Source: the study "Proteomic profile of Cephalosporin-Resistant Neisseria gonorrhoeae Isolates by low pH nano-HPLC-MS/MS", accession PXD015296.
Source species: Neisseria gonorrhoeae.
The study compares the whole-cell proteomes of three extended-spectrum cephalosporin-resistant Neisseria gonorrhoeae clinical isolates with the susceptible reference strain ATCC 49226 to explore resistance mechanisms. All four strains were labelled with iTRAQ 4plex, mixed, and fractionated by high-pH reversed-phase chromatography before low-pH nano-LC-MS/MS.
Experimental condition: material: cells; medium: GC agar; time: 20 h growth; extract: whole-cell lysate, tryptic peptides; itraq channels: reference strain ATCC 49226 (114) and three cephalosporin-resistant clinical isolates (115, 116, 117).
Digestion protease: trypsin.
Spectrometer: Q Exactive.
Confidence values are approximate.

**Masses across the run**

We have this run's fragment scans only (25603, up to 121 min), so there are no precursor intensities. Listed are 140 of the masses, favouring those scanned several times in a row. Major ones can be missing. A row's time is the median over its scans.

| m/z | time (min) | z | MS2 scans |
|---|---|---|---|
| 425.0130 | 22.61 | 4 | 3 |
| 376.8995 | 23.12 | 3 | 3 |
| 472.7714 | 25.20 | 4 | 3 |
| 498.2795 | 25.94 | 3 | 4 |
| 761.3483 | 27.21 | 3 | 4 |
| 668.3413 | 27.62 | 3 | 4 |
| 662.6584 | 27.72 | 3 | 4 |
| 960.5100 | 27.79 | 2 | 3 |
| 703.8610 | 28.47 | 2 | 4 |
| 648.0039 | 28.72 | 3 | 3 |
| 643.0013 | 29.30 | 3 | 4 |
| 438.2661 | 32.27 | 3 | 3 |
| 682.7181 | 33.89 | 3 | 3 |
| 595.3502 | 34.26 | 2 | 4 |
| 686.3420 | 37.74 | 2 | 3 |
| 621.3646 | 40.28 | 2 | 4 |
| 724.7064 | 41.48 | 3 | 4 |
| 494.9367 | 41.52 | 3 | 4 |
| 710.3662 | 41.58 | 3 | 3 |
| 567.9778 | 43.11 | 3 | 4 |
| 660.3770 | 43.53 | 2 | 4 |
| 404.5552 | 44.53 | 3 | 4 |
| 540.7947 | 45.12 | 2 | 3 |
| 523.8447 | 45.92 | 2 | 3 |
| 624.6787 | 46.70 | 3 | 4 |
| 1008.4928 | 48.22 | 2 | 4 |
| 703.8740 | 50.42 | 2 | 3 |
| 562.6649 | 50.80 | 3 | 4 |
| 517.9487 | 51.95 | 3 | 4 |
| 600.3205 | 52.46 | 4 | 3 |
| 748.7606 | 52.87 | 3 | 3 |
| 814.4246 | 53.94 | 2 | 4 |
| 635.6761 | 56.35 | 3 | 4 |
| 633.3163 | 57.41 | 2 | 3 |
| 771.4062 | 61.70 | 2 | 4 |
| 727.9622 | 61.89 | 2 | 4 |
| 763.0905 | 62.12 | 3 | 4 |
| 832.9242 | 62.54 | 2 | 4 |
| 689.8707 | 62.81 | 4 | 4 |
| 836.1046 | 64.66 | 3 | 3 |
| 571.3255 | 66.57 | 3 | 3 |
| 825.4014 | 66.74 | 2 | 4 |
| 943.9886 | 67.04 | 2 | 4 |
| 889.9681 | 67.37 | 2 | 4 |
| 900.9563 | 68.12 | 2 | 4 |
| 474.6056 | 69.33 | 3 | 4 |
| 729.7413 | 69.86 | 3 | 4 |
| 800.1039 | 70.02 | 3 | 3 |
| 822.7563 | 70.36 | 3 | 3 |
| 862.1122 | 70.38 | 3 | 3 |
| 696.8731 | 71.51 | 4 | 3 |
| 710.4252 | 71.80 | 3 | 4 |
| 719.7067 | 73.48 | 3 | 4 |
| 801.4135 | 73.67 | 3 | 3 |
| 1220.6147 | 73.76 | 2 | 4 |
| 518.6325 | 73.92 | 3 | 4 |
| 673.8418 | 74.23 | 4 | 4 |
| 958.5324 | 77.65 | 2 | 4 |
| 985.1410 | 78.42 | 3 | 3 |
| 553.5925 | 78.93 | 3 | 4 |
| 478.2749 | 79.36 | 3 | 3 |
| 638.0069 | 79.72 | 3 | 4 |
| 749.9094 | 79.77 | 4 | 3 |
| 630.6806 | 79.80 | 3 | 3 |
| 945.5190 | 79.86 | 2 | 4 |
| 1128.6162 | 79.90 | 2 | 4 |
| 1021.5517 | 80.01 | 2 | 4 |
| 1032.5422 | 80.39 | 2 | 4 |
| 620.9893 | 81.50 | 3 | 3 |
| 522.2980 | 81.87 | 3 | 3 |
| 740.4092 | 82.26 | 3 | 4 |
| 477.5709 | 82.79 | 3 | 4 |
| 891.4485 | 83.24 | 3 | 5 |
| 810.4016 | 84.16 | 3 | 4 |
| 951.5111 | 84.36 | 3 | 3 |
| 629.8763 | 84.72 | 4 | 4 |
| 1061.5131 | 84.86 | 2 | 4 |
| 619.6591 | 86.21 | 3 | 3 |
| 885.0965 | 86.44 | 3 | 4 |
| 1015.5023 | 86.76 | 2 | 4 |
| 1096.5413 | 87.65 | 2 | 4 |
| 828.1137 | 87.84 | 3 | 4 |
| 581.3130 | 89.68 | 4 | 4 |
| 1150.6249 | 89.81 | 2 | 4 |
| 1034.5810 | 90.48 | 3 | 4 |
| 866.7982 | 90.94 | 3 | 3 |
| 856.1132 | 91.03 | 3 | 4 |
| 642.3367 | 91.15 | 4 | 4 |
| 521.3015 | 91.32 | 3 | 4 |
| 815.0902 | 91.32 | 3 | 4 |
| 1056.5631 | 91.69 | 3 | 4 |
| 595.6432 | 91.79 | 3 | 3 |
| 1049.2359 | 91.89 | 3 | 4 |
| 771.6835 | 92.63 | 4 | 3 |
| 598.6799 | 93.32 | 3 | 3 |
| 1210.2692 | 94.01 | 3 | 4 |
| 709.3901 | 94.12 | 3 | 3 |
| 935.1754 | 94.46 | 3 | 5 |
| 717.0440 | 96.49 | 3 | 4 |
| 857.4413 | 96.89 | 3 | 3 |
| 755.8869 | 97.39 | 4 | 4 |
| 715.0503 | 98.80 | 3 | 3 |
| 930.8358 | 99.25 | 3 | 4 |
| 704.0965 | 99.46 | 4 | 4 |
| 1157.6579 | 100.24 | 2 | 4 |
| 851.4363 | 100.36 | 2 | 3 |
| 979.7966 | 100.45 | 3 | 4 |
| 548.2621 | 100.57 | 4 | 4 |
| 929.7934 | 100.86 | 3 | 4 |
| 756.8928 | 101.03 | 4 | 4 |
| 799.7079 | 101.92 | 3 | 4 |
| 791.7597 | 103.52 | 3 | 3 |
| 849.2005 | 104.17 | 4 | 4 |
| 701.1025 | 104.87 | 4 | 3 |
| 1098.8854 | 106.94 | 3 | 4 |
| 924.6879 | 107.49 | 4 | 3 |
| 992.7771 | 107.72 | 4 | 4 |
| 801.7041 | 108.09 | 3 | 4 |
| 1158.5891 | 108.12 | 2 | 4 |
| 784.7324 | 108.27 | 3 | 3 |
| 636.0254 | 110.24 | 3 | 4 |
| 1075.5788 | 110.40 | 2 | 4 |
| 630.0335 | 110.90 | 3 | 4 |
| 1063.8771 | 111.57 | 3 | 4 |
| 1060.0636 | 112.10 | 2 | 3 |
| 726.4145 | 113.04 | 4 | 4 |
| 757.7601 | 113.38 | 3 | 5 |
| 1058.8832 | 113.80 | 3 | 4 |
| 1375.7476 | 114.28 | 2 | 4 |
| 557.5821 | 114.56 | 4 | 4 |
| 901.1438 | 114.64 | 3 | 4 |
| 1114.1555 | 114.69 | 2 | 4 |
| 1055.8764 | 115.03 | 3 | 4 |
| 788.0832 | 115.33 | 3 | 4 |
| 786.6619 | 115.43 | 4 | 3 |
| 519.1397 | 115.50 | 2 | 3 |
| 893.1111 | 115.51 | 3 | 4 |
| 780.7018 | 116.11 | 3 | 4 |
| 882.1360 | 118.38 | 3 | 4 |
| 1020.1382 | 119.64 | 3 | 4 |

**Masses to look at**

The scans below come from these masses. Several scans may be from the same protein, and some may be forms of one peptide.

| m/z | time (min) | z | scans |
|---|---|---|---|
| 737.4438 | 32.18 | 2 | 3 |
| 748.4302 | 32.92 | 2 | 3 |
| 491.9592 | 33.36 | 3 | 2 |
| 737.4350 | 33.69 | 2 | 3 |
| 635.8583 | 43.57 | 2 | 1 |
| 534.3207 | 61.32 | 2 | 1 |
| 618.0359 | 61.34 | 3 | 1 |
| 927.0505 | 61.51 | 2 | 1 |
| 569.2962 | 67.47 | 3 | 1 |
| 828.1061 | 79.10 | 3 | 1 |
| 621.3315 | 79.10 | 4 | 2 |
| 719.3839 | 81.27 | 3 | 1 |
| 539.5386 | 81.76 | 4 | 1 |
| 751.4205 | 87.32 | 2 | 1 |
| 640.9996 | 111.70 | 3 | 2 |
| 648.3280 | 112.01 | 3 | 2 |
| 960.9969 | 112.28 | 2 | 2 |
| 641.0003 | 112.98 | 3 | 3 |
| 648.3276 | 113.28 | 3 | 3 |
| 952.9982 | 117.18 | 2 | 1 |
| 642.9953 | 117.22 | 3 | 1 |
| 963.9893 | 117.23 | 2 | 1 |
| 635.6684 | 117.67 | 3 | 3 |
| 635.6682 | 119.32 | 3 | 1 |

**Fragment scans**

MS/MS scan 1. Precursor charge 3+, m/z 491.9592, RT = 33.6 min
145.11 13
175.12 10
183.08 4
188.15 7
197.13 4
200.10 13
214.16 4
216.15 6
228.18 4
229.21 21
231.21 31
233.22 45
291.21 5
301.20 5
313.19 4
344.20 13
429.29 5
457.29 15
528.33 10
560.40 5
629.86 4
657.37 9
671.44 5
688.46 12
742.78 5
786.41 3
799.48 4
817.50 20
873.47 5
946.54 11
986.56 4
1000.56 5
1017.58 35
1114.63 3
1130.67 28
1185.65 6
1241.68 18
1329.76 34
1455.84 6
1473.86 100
Annotated peaks:
175.12,y(1) +R
560.40,y(3) +LK(+144.10)
688.46,y(4) +Q
817.50,y(5) +E
946.54,y(6) +E
1017.58,y(7) +A
1130.67,y(8) +L
629.86,y(9)++ +Q
216.15,b(1) +(+144.10)-A
344.20,b(2) +Q
457.29,b(3) +L
528.33,b(4) +A
657.37,b(5) +E
786.41,b(6) +E
1000.56,y(7)-NH3
188.15,a(1)
1473.86,parent
313.19,internal QLA
145.11,cleaved tag
Suggested sequence: (+144.10)-AQLAEEQLK(+144.10)R 99%

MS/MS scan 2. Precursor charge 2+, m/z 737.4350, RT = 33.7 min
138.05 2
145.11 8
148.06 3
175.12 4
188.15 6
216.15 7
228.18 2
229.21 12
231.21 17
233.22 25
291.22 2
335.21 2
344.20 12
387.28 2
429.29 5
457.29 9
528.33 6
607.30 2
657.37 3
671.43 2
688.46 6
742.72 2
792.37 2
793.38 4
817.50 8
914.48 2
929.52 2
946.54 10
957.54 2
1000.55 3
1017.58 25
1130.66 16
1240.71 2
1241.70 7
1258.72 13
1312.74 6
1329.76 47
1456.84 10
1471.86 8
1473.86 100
The same neutral mass as scan 1, in a different charge state and at about the same time. The peaks in common include that scan's b(4), b(5), y(1), y(4), y(5), y(6), y(7) and y(8).
Annotated peaks:
175.12,y(1) +R
688.46,y(4) +QLK(+144.10)
817.50,y(5) +E
946.54,y(6) +E
1017.58,y(7) +A
1130.66,y(8) +L
1258.72,y(9) +Q
216.15,b(1) +(+144.10)-A
344.20,b(2) +Q
457.29,b(3) +L
528.33,b(4) +A
657.37,b(5) +E
671.43,y(4)-NH3
929.52,y(6)-NH3
1000.55,y(7)-NH3
1240.71,y(9)-H2O
1241.70,y(9)-NH3
188.15,a(1)
429.29,a(3)
1473.86,parent
145.11,cleaved tag
Suggested sequence: (+144.10)-AQLAEEQLK(+144.10)R 99%

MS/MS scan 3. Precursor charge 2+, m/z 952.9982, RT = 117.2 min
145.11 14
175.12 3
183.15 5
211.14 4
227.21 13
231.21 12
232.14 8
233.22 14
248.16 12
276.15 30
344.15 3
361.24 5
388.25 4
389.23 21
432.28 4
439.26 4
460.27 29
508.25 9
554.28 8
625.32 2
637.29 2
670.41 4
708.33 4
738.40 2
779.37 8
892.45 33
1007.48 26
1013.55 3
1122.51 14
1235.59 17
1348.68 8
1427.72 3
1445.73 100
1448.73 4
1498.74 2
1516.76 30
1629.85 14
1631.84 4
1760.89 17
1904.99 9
Annotated peaks:
175.12,y(1) +R
232.14,y(2) +G
508.25,y(4) +FE
637.29,y(5) +E
708.33,y(6) +A
779.37,y(7) +A
892.45,y(8) +I
1007.48,y(9) +D
1122.51,y(10) +D
1235.59,y(11) +L
1348.68,y(12) +I
1445.73,y(13) +P
1516.76,y(14) +A
1629.85,y(15) +I
276.15,b(1) +(+144.10)-M
389.23,b(2) +I
460.27,b(3) +A
670.41,b(5) +PI
1013.55,b(8) +LDD
1427.72,y(13)-H2O
1498.74,y(14)-H2O
248.16,a(1)
361.24,a(2)
432.28,a(3)
1904.99,parent
183.15,internal PI-CO
211.14,internal PI
344.15,internal LDD
439.26,internal PILD
554.28,internal PILDD
145.11,cleaved tag
Suggested sequence: (+144.10)-MIAPILDDIAAEFEGR 99%

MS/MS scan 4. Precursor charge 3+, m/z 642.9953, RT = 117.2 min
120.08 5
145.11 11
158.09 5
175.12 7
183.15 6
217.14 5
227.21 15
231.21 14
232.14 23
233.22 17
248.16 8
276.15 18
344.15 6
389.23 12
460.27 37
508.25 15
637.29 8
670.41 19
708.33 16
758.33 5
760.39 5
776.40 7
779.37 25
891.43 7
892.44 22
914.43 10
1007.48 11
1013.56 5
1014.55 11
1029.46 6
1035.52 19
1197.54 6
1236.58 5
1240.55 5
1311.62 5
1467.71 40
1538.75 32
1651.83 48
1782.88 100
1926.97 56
Relative to scan 3, the neutral mass is about 21.98 Da heavier. Shared peaks include that scan's y(1), y(2), y(4), y(5), y(6), y(7), y(8) and y(9). Moved by the same mass: scan 3's b(8) to 1035.52, y(13) to 1467.71, y(14) to 1538.75, y(15) to 1651.83.
Annotated peaks:
175.12,y(1) +R
232.14,y(2) +G
508.25,y(4) +FE
637.29,y(5) +E
708.33,y(6) +A
779.37,y(7) +A
892.44,y(8) +I
1007.48,y(9) +D
1467.71,y(13)
1538.75,y(14) +A
1651.83,y(15) +I
276.15,b(1) +(+144.10)-M
389.23,b(2) +I
460.27,b(3) +A
670.41,b(5) +PI
1035.52,b(8) +LD(+21.98)D
158.09,y(1)-NH3
1240.55,y(11)-NH3
248.16,a(1)
1926.97,parent
120.08,imm. F
145.11,cleaved tag
Suggested sequence: (+144.10)-MIAPILDDIAAEFEGR + a sodium ion in place of a proton (+21.982 Da) (site open) 90%

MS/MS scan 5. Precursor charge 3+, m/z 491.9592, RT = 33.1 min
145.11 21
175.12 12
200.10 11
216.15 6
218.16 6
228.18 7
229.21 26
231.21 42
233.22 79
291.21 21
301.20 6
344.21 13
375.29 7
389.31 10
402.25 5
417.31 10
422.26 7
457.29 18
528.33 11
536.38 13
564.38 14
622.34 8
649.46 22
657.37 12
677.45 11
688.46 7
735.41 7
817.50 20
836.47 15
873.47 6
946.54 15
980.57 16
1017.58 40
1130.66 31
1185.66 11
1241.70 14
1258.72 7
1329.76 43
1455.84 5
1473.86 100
Same precursor as scan 1. Recurring here: scan 1's b(4), b(5), y(1), y(4), y(5), y(6), y(7) and y(8).
Annotated peaks:
175.12,y(1) +R
688.46,y(4) +QLK(+144.10)
817.50,y(5) +E
946.54,y(6) +E
1017.58,y(7) +A
1130.66,y(8) +L
1258.72,y(9) +Q
216.15,b(1) +(+144.10)-A
344.21,b(2) +Q
457.29,b(3) +L
528.33,b(4) +A
657.37,b(5) +E
1241.70,y(9)-NH3
1473.86,parent
145.11,cleaved tag
Suggested sequence: (+144.10)-AQLAEEQLK(+144.10)R 99%

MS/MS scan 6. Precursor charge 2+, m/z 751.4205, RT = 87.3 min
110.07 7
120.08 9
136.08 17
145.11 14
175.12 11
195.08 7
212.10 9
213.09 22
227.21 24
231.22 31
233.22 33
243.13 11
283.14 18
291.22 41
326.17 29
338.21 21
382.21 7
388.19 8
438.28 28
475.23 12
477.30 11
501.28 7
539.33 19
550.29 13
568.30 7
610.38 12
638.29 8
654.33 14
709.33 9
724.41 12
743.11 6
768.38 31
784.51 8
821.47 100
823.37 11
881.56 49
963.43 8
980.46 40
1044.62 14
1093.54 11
Annotated peaks: nothing assigned
Suggested sequence: unassigned

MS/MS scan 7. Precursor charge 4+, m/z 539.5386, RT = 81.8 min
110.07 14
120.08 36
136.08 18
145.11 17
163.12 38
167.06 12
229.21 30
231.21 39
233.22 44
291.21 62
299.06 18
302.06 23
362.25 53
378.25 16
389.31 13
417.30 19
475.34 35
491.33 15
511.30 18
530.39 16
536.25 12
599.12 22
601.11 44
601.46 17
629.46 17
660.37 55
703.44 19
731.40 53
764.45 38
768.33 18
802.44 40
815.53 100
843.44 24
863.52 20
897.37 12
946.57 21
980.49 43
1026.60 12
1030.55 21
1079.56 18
Annotated peaks:
291.21,y(1) +K(+144.10)
511.30,y(3) +GY
843.44,b(7)
980.49,b(8) +H
1079.56,b(9) +V
110.07,imm. H
120.08,imm. F
136.08,imm. Y
145.11,cleaved tag
Suggested sequence: (+144.10)-QLEEAGAHVVYGVFGYK(+144.10) 90%
Apparently also in the isolation window: (+144.10)-LTVSDAALDIIAK(+144.10)/3 at m/z 539.99, with y(2) 362.25, y(3) 475.34, b(5) 660.37, y(5) 703.44, b(6) 731.40, b(7) 802.44, b(9) 1030.55

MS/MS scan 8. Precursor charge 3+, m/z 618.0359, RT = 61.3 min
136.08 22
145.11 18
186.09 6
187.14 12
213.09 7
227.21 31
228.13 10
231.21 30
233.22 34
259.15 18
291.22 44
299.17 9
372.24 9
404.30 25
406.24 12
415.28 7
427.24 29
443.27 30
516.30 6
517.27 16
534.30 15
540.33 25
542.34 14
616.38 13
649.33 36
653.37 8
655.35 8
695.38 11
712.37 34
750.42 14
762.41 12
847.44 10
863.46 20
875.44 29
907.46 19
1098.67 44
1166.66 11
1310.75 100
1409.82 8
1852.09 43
Annotated peaks:
291.22,y(1) +K(+144.10)
404.30,y(2) +L
616.38,y(4) +PD
1098.67,y(8)
1310.75,y(10) +PD
1409.82,y(11) +V
372.24,b(2) +(+144.10)-LN
443.27,b(3) +A
542.34,b(4) +V
415.28,a(3)
1852.09,parent
695.38,internal PDLVNR
145.11,cleaved tag
Suggested sequence: (+144.10)-LNAVPDLVNRPDLK(+144.10) 98%

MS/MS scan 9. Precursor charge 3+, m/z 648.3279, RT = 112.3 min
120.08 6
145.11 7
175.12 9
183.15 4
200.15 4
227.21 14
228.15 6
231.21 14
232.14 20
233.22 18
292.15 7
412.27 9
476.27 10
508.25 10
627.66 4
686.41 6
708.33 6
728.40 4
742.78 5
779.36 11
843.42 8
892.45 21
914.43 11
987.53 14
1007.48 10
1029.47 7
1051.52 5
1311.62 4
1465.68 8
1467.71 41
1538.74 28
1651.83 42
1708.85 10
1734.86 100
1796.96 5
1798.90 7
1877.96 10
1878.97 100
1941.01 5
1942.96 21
Relative to scan 4, the neutral mass is about 16.00 Da heavier. The peaks in common include scan 4's y(4), y(6), y(7), y(8), y(9), y(13), y(14) and y(15). Moved by the same mass: scan 4's b(1) to 292.15, b(3) to 476.27, b(5) to 686.41, b(8) to 1051.52.
Annotated peaks:
175.12,y(1) +R
232.14,y(2) +G
508.25,y(4) +FE
708.33,y(6) +AE
779.36,y(7) +A
892.45,y(8) +I
1007.48,y(9) +D
1467.71,y(13)
1538.74,y(14) +A
1651.83,y(15) +I
292.15,b(1) +(+144.10)-M(+15.99)
476.27,b(3) +IA
686.41,b(5) +PI
1051.52,b(8) +LD(+21.98)D
412.27,b(3)-CH4SO
987.53,b(8)-CH4SO
1942.96,parent
120.08,imm. F
145.11,cleaved tag
Suggested sequence: (+144.10)-M(+15.99)IAPILDDIAAEFEGR with a sodium ion in place of a proton (+21.982 Da) (unlocalised) 90%

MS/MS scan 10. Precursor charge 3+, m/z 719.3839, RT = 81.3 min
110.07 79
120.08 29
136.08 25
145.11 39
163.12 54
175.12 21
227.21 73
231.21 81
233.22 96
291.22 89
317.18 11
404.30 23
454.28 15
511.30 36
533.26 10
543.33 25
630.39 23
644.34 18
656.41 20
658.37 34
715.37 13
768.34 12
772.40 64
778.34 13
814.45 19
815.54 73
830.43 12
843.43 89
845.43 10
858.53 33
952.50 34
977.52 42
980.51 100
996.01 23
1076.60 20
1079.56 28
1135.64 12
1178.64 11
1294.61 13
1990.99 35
Annotated peaks:
291.22,y(1) +K(+144.10)
454.28,y(2) +Y
511.30,y(3) +G
658.37,y(4) +F
814.45,y(6) +GV
977.52,y(7) +Y
1076.60,y(8) +V
644.34,b(4)
715.37,b(5) +A
772.40,b(6) +G
843.43,b(7) +A
1079.56,b(9) +HV
1178.64,b(10) +V
110.07,imm. H
120.08,imm. F
136.08,imm. Y
145.11,cleaved tag
Suggested sequence: (+144.10)-QLEEAGAHVVYGVFGYK(+144.10) picked at isotope +1 99%

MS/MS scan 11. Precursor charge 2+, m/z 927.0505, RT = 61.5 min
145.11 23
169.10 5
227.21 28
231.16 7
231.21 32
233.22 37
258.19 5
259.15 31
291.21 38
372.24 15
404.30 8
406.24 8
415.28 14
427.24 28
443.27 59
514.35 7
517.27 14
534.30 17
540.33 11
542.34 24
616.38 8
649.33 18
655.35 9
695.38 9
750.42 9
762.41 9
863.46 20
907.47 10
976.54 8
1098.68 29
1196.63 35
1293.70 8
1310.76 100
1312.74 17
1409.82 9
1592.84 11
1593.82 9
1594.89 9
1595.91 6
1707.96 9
Annotated peaks:
291.21,y(1) +K(+144.10)
404.30,y(2) +L
616.38,y(4) +PD
1098.68,y(8)
1310.76,y(10) +PD
1409.82,y(11) +V
258.19,b(1) +(+144.10)-L
372.24,b(2) +N
443.27,b(3) +A
542.34,b(4) +V
415.28,a(3)
514.35,a(4)
695.38,internal PDLVNR
145.11,cleaved tag
Suggested sequence: (+144.10)-LNAVPDLVNRPDLK(+144.10) picked at isotope +1 99%

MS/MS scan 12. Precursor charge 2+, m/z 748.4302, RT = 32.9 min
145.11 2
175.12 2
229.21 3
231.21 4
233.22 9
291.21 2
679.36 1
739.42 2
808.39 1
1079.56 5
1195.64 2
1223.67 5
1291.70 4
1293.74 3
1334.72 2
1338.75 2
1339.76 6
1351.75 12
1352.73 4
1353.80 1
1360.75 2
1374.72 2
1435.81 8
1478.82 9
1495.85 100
Annotated peaks:
175.12,y(1) +R
679.36,b(5)
808.39,b(6) +E
739.42,parent-H2O++
1495.85,parent
145.11,cleaved tag
Suggested sequence: (+144.10)-AQLAEEQLK(+144.10)R with a sodium ion in place of a proton (+21.982 Da) (unlocalised) 40% / none of these 60%

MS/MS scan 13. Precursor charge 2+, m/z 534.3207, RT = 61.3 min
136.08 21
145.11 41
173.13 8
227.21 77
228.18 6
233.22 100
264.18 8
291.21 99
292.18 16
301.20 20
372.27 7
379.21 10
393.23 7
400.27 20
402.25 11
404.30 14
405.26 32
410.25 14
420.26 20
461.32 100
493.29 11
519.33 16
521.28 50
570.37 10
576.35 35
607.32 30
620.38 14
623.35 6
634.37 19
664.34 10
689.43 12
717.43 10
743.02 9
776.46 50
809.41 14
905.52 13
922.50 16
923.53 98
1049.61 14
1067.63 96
Annotated peaks:
291.21,y(1) +K(+144.10)
404.30,y(2) +L
461.32,y(3) +G
576.35,y(4) +D
689.43,y(5) +L
776.46,y(6) +S
292.18,b(1) +(+144.10)-F
379.21,b(2) +S
607.32,b(4) +LD
664.34,b(5) +G
264.18,a(1)
1067.63,parent
145.11,cleaved tag
Suggested sequence: (+144.10)-FSLDGLK(+144.10) 99%
Apparently also in the isolation window: (+144.10)-TFQLYSPTVEK(+144.10)/3 at m/z 534.30, with b(2) 393.23, y(2) 420.26, y(3) 519.33, b(3) 521.28, y(4) 620.38, b(4) 634.37, y(5) 717.43

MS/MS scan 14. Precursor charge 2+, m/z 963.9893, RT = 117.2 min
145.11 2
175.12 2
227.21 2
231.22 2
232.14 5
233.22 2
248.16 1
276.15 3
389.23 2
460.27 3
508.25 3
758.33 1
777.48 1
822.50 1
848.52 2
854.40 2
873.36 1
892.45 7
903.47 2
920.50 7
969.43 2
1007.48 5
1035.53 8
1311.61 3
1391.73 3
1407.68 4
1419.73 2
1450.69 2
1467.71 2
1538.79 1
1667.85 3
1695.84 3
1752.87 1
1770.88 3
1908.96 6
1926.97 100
The same neutral mass as scan 4, at another charge and at about the same time. The peaks in common include scan 4's b(3), b(8), y(1), y(2), y(4), y(8), y(9) and y(13).
Annotated peaks:
175.12,y(1) +R
232.14,y(2) +G
508.25,y(4) +FE
892.45,y(8)
1007.48,y(9) +D
1467.71,y(13)
276.15,b(1) +(+144.10)-M
389.23,b(2) +I
460.27,b(3) +A
920.50,b(7)
1035.53,b(8) +D
1419.73,b(12)
1695.84,b(14) +FE
1752.87,b(15) +G
1450.69,y(13)-NH3
248.16,a(1)
1391.73,a(12)
1667.85,a(14)
1926.97,parent
145.11,cleaved tag
Suggested sequence: (+144.10)-MIAPILDDIAAEFEGR with a sodium ion in place of a proton (+21.982 Da) (unlocalised) 90%

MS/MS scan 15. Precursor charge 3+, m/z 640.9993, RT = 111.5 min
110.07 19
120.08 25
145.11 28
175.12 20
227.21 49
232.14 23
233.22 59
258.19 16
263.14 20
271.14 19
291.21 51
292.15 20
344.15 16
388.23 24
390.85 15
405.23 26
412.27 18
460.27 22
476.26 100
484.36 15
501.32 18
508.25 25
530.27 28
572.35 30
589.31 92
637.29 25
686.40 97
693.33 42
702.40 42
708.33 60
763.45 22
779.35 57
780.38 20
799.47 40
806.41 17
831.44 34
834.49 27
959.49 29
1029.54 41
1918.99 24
Compared with scan 3, the neutral mass is about 15.99 Da heavier. The peaks in common include that scan's y(1), y(2), y(4), y(5) and y(6). Shifted by that mass: scan 3's b(1) to 292.15, b(2) to 405.23, b(3) to 476.26, b(5) to 686.40, b(8) to 1029.54.
Annotated peaks:
175.12,y(1) +R
232.14,y(2) +G
508.25,y(4) +FE
637.29,y(5) +E
708.33,y(6) +A
292.15,b(1) +(+144.10)-M(+15.99)
405.23,b(2) +I
476.26,b(3) +A
686.40,b(5) +PI
1029.54,b(8) +LDD
806.41,y(15)-H2O++
412.27,b(3)-CH4SO
344.15,internal LDD
120.08,imm. F
145.11,cleaved tag
Suggested sequence: (+144.10)-M(+15.99)IAPILDDIAAEFEGR 99%

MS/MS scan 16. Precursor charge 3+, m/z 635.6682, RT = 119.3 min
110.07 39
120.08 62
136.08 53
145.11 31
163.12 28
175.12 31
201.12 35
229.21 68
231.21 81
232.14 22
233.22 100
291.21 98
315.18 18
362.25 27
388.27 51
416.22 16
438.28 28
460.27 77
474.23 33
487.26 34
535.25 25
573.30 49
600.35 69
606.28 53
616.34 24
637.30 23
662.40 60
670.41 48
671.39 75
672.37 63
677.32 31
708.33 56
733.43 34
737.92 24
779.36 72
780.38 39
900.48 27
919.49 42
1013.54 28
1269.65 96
Same neutral mass as scan 3, at another charge, but 2 min later. Recurring here: that scan's b(3), b(5), b(8), y(1), y(2), y(5), y(6) and y(7).
Annotated peaks:
175.12,y(1) +R
232.14,y(2) +G
637.30,y(5) +EFE
708.33,y(6) +A
779.36,y(7) +A
460.27,b(3) +(+144.10)-MIA
670.41,b(5) +PI
1013.54,b(8) +LDD
120.08,imm. F
145.11,cleaved tag
Suggested sequence: (+144.10)-MIAPILDDIAAEFEGR 99%

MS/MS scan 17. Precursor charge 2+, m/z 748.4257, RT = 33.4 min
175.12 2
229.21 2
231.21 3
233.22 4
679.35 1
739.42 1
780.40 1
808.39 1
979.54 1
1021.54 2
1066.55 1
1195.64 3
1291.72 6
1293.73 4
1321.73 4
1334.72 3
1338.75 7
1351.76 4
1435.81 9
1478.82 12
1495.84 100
Annotated peaks:
175.12,y(1) +R
679.35,b(5)
808.39,b(6) +E
1321.73,b(9) +QLK(+144.10)
1021.54,y(7)-H2O
780.40,a(6)
739.42,parent-H2O++
1495.84,parent
Suggested sequence: (+144.10)-AQLAEEQLK(+144.10)R plus a sodium ion in place of a proton (+21.982 Da), site not determined 40% / none of these 60%

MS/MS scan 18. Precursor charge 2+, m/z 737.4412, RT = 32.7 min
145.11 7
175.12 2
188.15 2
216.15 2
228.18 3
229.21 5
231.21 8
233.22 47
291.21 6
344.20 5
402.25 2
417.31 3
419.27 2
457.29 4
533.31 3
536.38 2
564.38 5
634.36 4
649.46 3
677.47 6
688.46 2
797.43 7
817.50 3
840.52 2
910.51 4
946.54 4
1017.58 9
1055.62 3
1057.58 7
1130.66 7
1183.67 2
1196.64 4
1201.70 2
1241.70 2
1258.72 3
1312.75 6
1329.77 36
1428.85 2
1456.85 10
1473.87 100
The same neutral mass as scan 1, at another charge. The peaks in common include that scan's b(2), b(3), y(1), y(4), y(5), y(6), y(7) and y(8).
Annotated peaks:
175.12,y(1) +R
688.46,y(4) +QLK(+144.10)
817.50,y(5) +E
946.54,y(6) +E
1017.58,y(7) +A
1130.66,y(8) +L
1258.72,y(9) +Q
216.15,b(1) +(+144.10)-A
344.20,b(2) +Q
457.29,b(3) +L
1241.70,y(9)-NH3
188.15,a(1)
145.11,cleaved tag
Suggested sequence: (+144.10)-AQLAEEQLK(+144.10)R 90%

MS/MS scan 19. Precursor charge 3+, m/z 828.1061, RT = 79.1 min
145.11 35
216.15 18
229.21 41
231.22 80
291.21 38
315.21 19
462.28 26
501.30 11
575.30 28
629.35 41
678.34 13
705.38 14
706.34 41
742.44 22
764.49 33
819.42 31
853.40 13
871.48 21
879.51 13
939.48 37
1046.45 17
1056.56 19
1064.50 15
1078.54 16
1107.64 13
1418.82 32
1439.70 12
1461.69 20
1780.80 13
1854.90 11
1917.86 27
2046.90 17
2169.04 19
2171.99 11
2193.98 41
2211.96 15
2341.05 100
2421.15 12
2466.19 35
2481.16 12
Annotated peaks:
291.21,y(1) +K(+144.10)
764.49,y(4) +SNK(+144.10)
879.51,y(5) +D
1107.64,y(7) +DL
1418.82,y(10) +PTI
575.30,b(4)
706.34,b(5) +M
819.42,b(6) +L
1064.50,b(8) +MN
678.34,a(5)
145.11,cleaved tag
Suggested sequence: (+144.10)-LMEGMLMNPTIDLDSNK(+144.10)K(+144.10) 90%

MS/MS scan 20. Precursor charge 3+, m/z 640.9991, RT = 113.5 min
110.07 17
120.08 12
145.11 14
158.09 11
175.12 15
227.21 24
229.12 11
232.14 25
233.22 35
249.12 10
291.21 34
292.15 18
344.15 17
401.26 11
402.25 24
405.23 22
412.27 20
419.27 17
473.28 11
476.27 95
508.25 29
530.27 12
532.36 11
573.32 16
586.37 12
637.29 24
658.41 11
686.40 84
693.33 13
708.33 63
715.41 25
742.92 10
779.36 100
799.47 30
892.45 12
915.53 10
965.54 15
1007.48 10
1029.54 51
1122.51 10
The same precursor as scan 15, but 2 min later. The peaks in common include scan 15's b(3), b(5), b(8), y(1), y(2), y(4), y(5) and y(6).
Annotated peaks:
175.12,y(1) +R
232.14,y(2) +G
508.25,y(4) +FE
637.29,y(5) +E
708.33,y(6) +A
892.45,y(8) +IA
1007.48,y(9) +D
1122.51,y(10) +D
292.15,b(1) +(+144.10)-M(+15.99)
405.23,b(2) +I
476.27,b(3) +A
573.32,b(4) +P
686.40,b(5) +I
1029.54,b(8) +LDD
158.09,y(1)-NH3
412.27,b(3)-CH4SO
965.54,b(8)-CH4SO
658.41,a(5)
229.12,internal LD
344.15,internal LDD
120.08,imm. F
145.11,cleaved tag
Suggested sequence: (+144.10)-M(+15.99)IAPILDDIAAEFEGR 99%
Apparently also in the isolation window: (+144.10)-NTLLEISIAHLDTELSEIQK(+144.10)/4 at m/z 639.61, with y(1) 291.21, y(2) 419.27, b(3) 473.28, y(3) 532.36, b(4) 586.37, b(5) 715.41, b(7) 915.53

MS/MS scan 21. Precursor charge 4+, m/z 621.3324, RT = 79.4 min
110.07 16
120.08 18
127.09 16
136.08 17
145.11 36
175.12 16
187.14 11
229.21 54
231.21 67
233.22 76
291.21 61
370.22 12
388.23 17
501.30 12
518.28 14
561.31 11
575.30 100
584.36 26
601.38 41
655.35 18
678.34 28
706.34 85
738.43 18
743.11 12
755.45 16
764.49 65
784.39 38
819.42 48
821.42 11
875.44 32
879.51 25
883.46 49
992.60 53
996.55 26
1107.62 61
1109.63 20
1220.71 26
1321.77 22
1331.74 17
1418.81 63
The same neutral mass as scan 19, in a different charge state and at about the same time. Shared peaks include scan 19's b(4), b(5), b(6), y(1), y(4), y(5) and y(10).
Annotated peaks:
291.21,y(1) +K(+144.10)
764.49,y(4) +SNK(+144.10)
879.51,y(5) +D
992.60,y(6) +L
1107.62,y(7) +D
1220.71,y(8) +I
1418.81,y(10) +PT
518.28,b(3) +(+144.10)-LME
575.30,b(4) +G
706.34,b(5) +M
819.42,b(6) +L
678.34,a(5)
145.11,cleaved tag
Suggested sequence: (+144.10)-LMEGMLMNPTIDLDSNK(+144.10)K(+144.10) 99%

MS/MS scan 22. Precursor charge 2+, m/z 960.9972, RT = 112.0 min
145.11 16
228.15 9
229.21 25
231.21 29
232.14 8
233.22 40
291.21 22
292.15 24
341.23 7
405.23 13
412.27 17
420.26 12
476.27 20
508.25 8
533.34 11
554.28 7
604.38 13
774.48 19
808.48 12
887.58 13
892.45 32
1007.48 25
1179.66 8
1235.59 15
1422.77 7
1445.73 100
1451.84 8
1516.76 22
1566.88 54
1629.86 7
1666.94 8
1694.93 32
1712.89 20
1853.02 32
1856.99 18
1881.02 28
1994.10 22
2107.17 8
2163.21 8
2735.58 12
The same neutral mass as scan 15, in a different charge state. Recurring here: scan 15's b(1), b(2), b(3), y(2) and y(4).
Annotated peaks:
232.14,y(2) +GR
508.25,y(4) +FE
892.45,y(8)
1007.48,y(9) +D
1235.59,y(11) +LD
1445.73,y(13) +PI
1516.76,y(14) +A
1629.86,y(15) +I
292.15,b(1) +(+144.10)-M(+15.99)
405.23,b(2) +I
476.27,b(3) +A
341.23,b(2)-CH4SO
412.27,b(3)-CH4SO
554.28,internal PILDD
145.11,cleaved tag
Suggested sequence: (+144.10)-M(+15.99)IAPILDDIAAEFEGR 99%
Apparently also in the isolation window: (+144.10)-YLK(+144.10)DELEK(+144.10)DQWLLGLALEK(+144.10)/3 at m/z 960.89, with y(1) 291.21, y(2) 420.26, y(3) 533.34, y(4) 604.38, y(6) 774.48, b(4) 808.48, b(7) 1179.66, b(8) 1451.84, b(9) 1566.88, b(10) 1694.93, b(11) 1881.02, b(12) 1994.10, b(13) 2107.17

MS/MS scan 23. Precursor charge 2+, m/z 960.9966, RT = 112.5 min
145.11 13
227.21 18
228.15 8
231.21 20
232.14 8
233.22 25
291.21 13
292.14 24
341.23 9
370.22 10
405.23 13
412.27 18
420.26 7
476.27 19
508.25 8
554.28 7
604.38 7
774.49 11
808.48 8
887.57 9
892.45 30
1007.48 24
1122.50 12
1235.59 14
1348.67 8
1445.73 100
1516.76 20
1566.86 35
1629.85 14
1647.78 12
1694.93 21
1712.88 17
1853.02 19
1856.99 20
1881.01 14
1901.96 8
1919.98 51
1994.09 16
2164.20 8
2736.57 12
Same precursor as scan 22. The peaks in common include that scan's y(2), y(4), y(8), y(9), y(11), y(13), y(14) and y(15).
Annotated peaks:
232.14,y(2) +GR
508.25,y(4) +FE
892.45,y(8)
1007.48,y(9) +D
1122.50,y(10) +D
1235.59,y(11) +L
1348.67,y(12) +I
1445.73,y(13) +P
1516.76,y(14) +A
1629.85,y(15) +I
292.14,b(1) +(+144.10)-M(+15.99)
405.23,b(2) +I
476.27,b(3) +A
341.23,b(2)-CH4SO
412.27,b(3)-CH4SO
554.28,internal PILDD
145.11,cleaved tag
Suggested sequence: (+144.10)-M(+15.99)IAPILDDIAAEFEGR 99%
Apparently also in the isolation window: (+144.10)-YLK(+144.10)DELEK(+144.10)DQWLLGLALEK(+144.10)/3 at m/z 960.89, with y(1) 291.21, y(2) 420.26, y(4) 604.38, y(6) 774.49, b(4) 808.48, y(7) 887.57, b(10) 1694.93, b(11) 1881.01, b(12) 1994.09, b(14) 2164.20

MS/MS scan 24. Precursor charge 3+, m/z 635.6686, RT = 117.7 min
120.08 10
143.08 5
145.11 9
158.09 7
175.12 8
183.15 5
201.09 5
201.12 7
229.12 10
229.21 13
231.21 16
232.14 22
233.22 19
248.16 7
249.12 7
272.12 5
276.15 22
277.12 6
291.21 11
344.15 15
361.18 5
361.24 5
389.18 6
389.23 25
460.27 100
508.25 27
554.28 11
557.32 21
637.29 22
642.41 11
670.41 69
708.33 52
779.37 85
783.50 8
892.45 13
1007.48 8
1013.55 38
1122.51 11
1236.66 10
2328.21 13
Same precursor as scan 16, but 2 min earlier. Recurring here: scan 16's b(3), b(5), b(8), y(1), y(2), y(5), y(6) and y(7).
Annotated peaks:
175.12,y(1) +R
232.14,y(2) +G
361.18,y(3) +E
508.25,y(4) +F
637.29,y(5) +E
708.33,y(6) +A
779.37,y(7) +A
892.45,y(8) +I
1007.48,y(9) +D
1122.51,y(10) +D
276.15,b(1) +(+144.10)-M
389.23,b(2) +I
460.27,b(3) +A
557.32,b(4) +P
670.41,b(5) +I
783.50,b(6) +L
1013.55,b(8) +DD
158.09,y(1)-NH3
248.16,a(1)
361.24,a(2)
642.41,a(5)
143.08,internal AA
201.09,internal AE
201.12,internal LD-CO
229.12,internal LD
249.12,internal EF-CO
272.12,internal AAE
277.12,internal EF
344.15,internal LDD
554.28,internal PILDD
120.08,imm. F
145.11,cleaved tag
Suggested sequence: (+144.10)-MIAPILDDIAAEFEGR 99%

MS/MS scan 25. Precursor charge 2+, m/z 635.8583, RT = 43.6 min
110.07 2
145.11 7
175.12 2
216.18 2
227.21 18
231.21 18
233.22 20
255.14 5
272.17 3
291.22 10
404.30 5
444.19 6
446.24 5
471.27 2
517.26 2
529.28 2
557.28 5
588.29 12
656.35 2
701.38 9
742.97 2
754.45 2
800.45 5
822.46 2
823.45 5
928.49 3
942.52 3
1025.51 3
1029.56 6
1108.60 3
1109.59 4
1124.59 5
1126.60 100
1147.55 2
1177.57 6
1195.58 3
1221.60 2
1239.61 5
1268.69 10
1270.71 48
Annotated peaks:
175.12,y(1) +R
272.17,y(2) +P
471.27,y(4) +QA
754.45,y(7) +AIV
942.52,y(9) +GM
1029.56,y(10) +S
517.26,b(4)
588.29,b(5) +A
701.38,b(6) +I
800.45,b(7) +V
928.49,b(8) +Q
255.14,y(2)-NH3
1270.71,parent
145.11,cleaved tag
Suggested sequence: (+144.10)-PSGMAIVQAPR 99%

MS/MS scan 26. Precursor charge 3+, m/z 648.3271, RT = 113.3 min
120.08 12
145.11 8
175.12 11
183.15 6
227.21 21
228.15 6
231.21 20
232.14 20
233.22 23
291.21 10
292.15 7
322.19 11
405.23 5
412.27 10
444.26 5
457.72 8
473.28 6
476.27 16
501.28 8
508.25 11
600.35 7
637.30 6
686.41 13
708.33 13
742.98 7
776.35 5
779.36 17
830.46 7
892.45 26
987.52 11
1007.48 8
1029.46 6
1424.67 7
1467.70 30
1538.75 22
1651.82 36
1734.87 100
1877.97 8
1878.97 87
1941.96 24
The same precursor as scan 9. Recurring here: scan 9's y(4), y(6), y(7), y(8), y(9), y(13), y(14) and y(15).
Annotated peaks:
175.12,y(1) +R
232.14,y(2) +G
508.25,y(4) +FE
637.30,y(5) +E
708.33,y(6) +A
779.36,y(7) +A
892.45,y(8) +I
1007.48,y(9) +D
1467.70,y(13)
1538.75,y(14) +A
1651.82,y(15) +I
292.15,b(1) +(+144.10)-M(+15.99)
405.23,b(2) +I
476.27,b(3) +A
686.41,b(5) +PI
412.27,b(3)-CH4SO
987.52,b(8)-CH4SO
120.08,imm. F
145.11,cleaved tag
Suggested sequence: (+144.10)-M(+15.99)IAPILDDIAAEFEGR with a sodium ion in place of a proton (+21.982 Da); the site is not settled 90%

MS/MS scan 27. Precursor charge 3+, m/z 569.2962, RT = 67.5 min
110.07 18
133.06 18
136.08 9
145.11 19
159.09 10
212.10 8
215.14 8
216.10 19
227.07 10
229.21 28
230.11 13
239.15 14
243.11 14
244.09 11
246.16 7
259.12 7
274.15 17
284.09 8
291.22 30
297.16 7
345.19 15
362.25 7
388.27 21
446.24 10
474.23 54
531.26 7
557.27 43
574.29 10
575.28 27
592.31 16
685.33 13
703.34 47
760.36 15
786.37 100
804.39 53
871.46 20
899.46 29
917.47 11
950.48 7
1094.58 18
Annotated peaks:
133.06,y(1) +N
274.15,b(1) +(+144.10)-E
345.19,b(2) +A
474.23,b(3) +E
575.28,b(4) +T
703.34,b(5) +Q
804.39,b(6) +T
917.47,b(7) +I
243.11,y(2)-H2O
244.09,y(2)-NH3
557.27,b(4)-H2O
685.33,b(5)-H2O
786.37,b(6)-H2O
899.46,b(7)-H2O
246.16,a(1)
446.24,a(3)
212.10,internal TQ-H2O
215.14,internal TI
216.10,internal SQ
230.11,internal TQ
145.11,cleaved tag
Suggested sequence: (+144.10)-EAETQTIVSQITQN 99%

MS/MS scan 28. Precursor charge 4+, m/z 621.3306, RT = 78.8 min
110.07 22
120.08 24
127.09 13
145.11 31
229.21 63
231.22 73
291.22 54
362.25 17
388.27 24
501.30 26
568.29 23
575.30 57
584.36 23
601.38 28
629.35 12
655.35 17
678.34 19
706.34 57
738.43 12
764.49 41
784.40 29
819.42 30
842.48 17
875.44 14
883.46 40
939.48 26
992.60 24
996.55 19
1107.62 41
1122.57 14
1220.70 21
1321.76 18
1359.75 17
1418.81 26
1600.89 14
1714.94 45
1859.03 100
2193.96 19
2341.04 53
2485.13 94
The same neutral mass as scan 19, in a different charge state and at about the same time. Shared peaks include scan 19's b(4), b(5), b(6), y(1), y(4), y(7) and y(10).
Annotated peaks:
291.22,y(1) +K(+144.10)
764.49,y(4) +SNK(+144.10)
992.60,y(6) +LD
1107.62,y(7) +D
1220.70,y(8) +I
1321.76,y(9) +T
1418.81,y(10) +P
575.30,b(4)
706.34,b(5) +M
819.42,b(6) +L
678.34,a(5)
145.11,cleaved tag
Suggested sequence: (+144.10)-LMEGMLMNPTIDLDSNK(+144.10)K(+144.10) 99%

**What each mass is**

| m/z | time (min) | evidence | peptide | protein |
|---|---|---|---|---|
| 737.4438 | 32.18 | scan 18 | (+144.10)-AQLAEEQLK(+144.10)R | Pilus assembly protein PilV (Q5F9E5) |
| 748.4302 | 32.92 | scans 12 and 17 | (+144.10)-AQLAEEQLK(+144.10)R + a sodium ion in place of a proton (+21.982 Da) (site open) (only a guess) | Pilus assembly protein PilV (Q5F9E5), if the peptide is right |
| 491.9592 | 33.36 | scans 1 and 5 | (+144.10)-AQLAEEQLK(+144.10)R | Pilus assembly protein PilV (Q5F9E5) |
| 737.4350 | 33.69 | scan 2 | (+144.10)-AQLAEEQLK(+144.10)R | Pilus assembly protein PilV (Q5F9E5) |
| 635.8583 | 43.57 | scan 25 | (+144.10)-PSGMAIVQAPR | ppk |
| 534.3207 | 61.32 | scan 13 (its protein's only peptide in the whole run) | (+144.10)-FSLDGLK(+144.10) | mpg (rests on one peptide) |
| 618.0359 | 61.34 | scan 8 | (+144.10)-LNAVPDLVNRPDLK(+144.10) | ppk |
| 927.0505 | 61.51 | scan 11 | (+144.10)-LNAVPDLVNRPDLK(+144.10) picked at isotope +1 | ppk |
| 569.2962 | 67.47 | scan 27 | (+144.10)-EAETQTIVSQITQN | Pilus assembly protein PilV (Q5F9E5) |
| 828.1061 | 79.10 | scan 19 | (+144.10)-LMEGMLMNPTIDLDSNK(+144.10)K(+144.10) | Pilus assembly protein PilV (Q5F9E5) |
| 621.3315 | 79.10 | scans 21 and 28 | (+144.10)-LMEGMLMNPTIDLDSNK(+144.10)K(+144.10) | Pilus assembly protein PilV (Q5F9E5) |
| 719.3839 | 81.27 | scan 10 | (+144.10)-QLEEAGAHVVYGVFGYK(+144.10) picked at isotope +1 | ppk |
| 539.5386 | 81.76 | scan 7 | (+144.10)-QLEEAGAHVVYGVFGYK(+144.10) | ppk |
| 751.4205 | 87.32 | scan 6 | unknown | - |
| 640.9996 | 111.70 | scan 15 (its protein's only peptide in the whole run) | (+144.10)-M(+15.99)IAPILDDIAAEFEGR | trxA (rests on one peptide) |
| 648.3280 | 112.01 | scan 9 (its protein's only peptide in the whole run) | (+144.10)-M(+15.99)IAPILDDIAAEFEGR and a sodium ion in place of a proton (+21.982 Da), position not fixed by the fragments | trxA (rests on one peptide) |
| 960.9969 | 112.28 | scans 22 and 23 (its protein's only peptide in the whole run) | (+144.10)-M(+15.99)IAPILDDIAAEFEGR | trxA (rests on one peptide) |
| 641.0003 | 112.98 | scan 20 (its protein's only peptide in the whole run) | (+144.10)-M(+15.99)IAPILDDIAAEFEGR | trxA (rests on one peptide) |
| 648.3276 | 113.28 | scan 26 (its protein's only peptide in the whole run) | (+144.10)-M(+15.99)IAPILDDIAAEFEGR with a sodium ion in place of a proton (+21.982 Da) (unlocalised) | trxA (rests on one peptide) |
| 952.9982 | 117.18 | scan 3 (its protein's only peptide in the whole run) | (+144.10)-MIAPILDDIAAEFEGR | trxA (rests on one peptide) |
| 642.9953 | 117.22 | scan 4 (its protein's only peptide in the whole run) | (+144.10)-MIAPILDDIAAEFEGR, carrying a sodium ion in place of a proton (+21.982 Da) at an undetermined site | trxA (rests on one peptide) |
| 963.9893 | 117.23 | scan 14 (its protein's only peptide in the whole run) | (+144.10)-MIAPILDDIAAEFEGR plus a sodium ion in place of a proton (+21.982 Da), site not determined | trxA (rests on one peptide) |
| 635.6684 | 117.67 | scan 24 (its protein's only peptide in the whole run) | (+144.10)-MIAPILDDIAAEFEGR | trxA (rests on one peptide) |
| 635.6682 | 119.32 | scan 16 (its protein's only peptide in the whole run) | (+144.10)-MIAPILDDIAAEFEGR | trxA (rests on one peptide) |

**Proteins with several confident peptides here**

- Scans 1, 2, 5, 18, 19, 21, 27 and 28: 3 peptides of Pilus assembly protein PilV (NGO_0453, Q5F9E5). These scans cover residues 48-79 and 106-115 of its 203 residues. Scans 12 and 17 may belong here too.
- Scans 7, 8, 10, 11 and 25: 3 peptides of Polyphosphate kinase (ppk, Q5FAJ0). These scans cover residues 172-182, 301-314 and 417-433 of its 685 residues.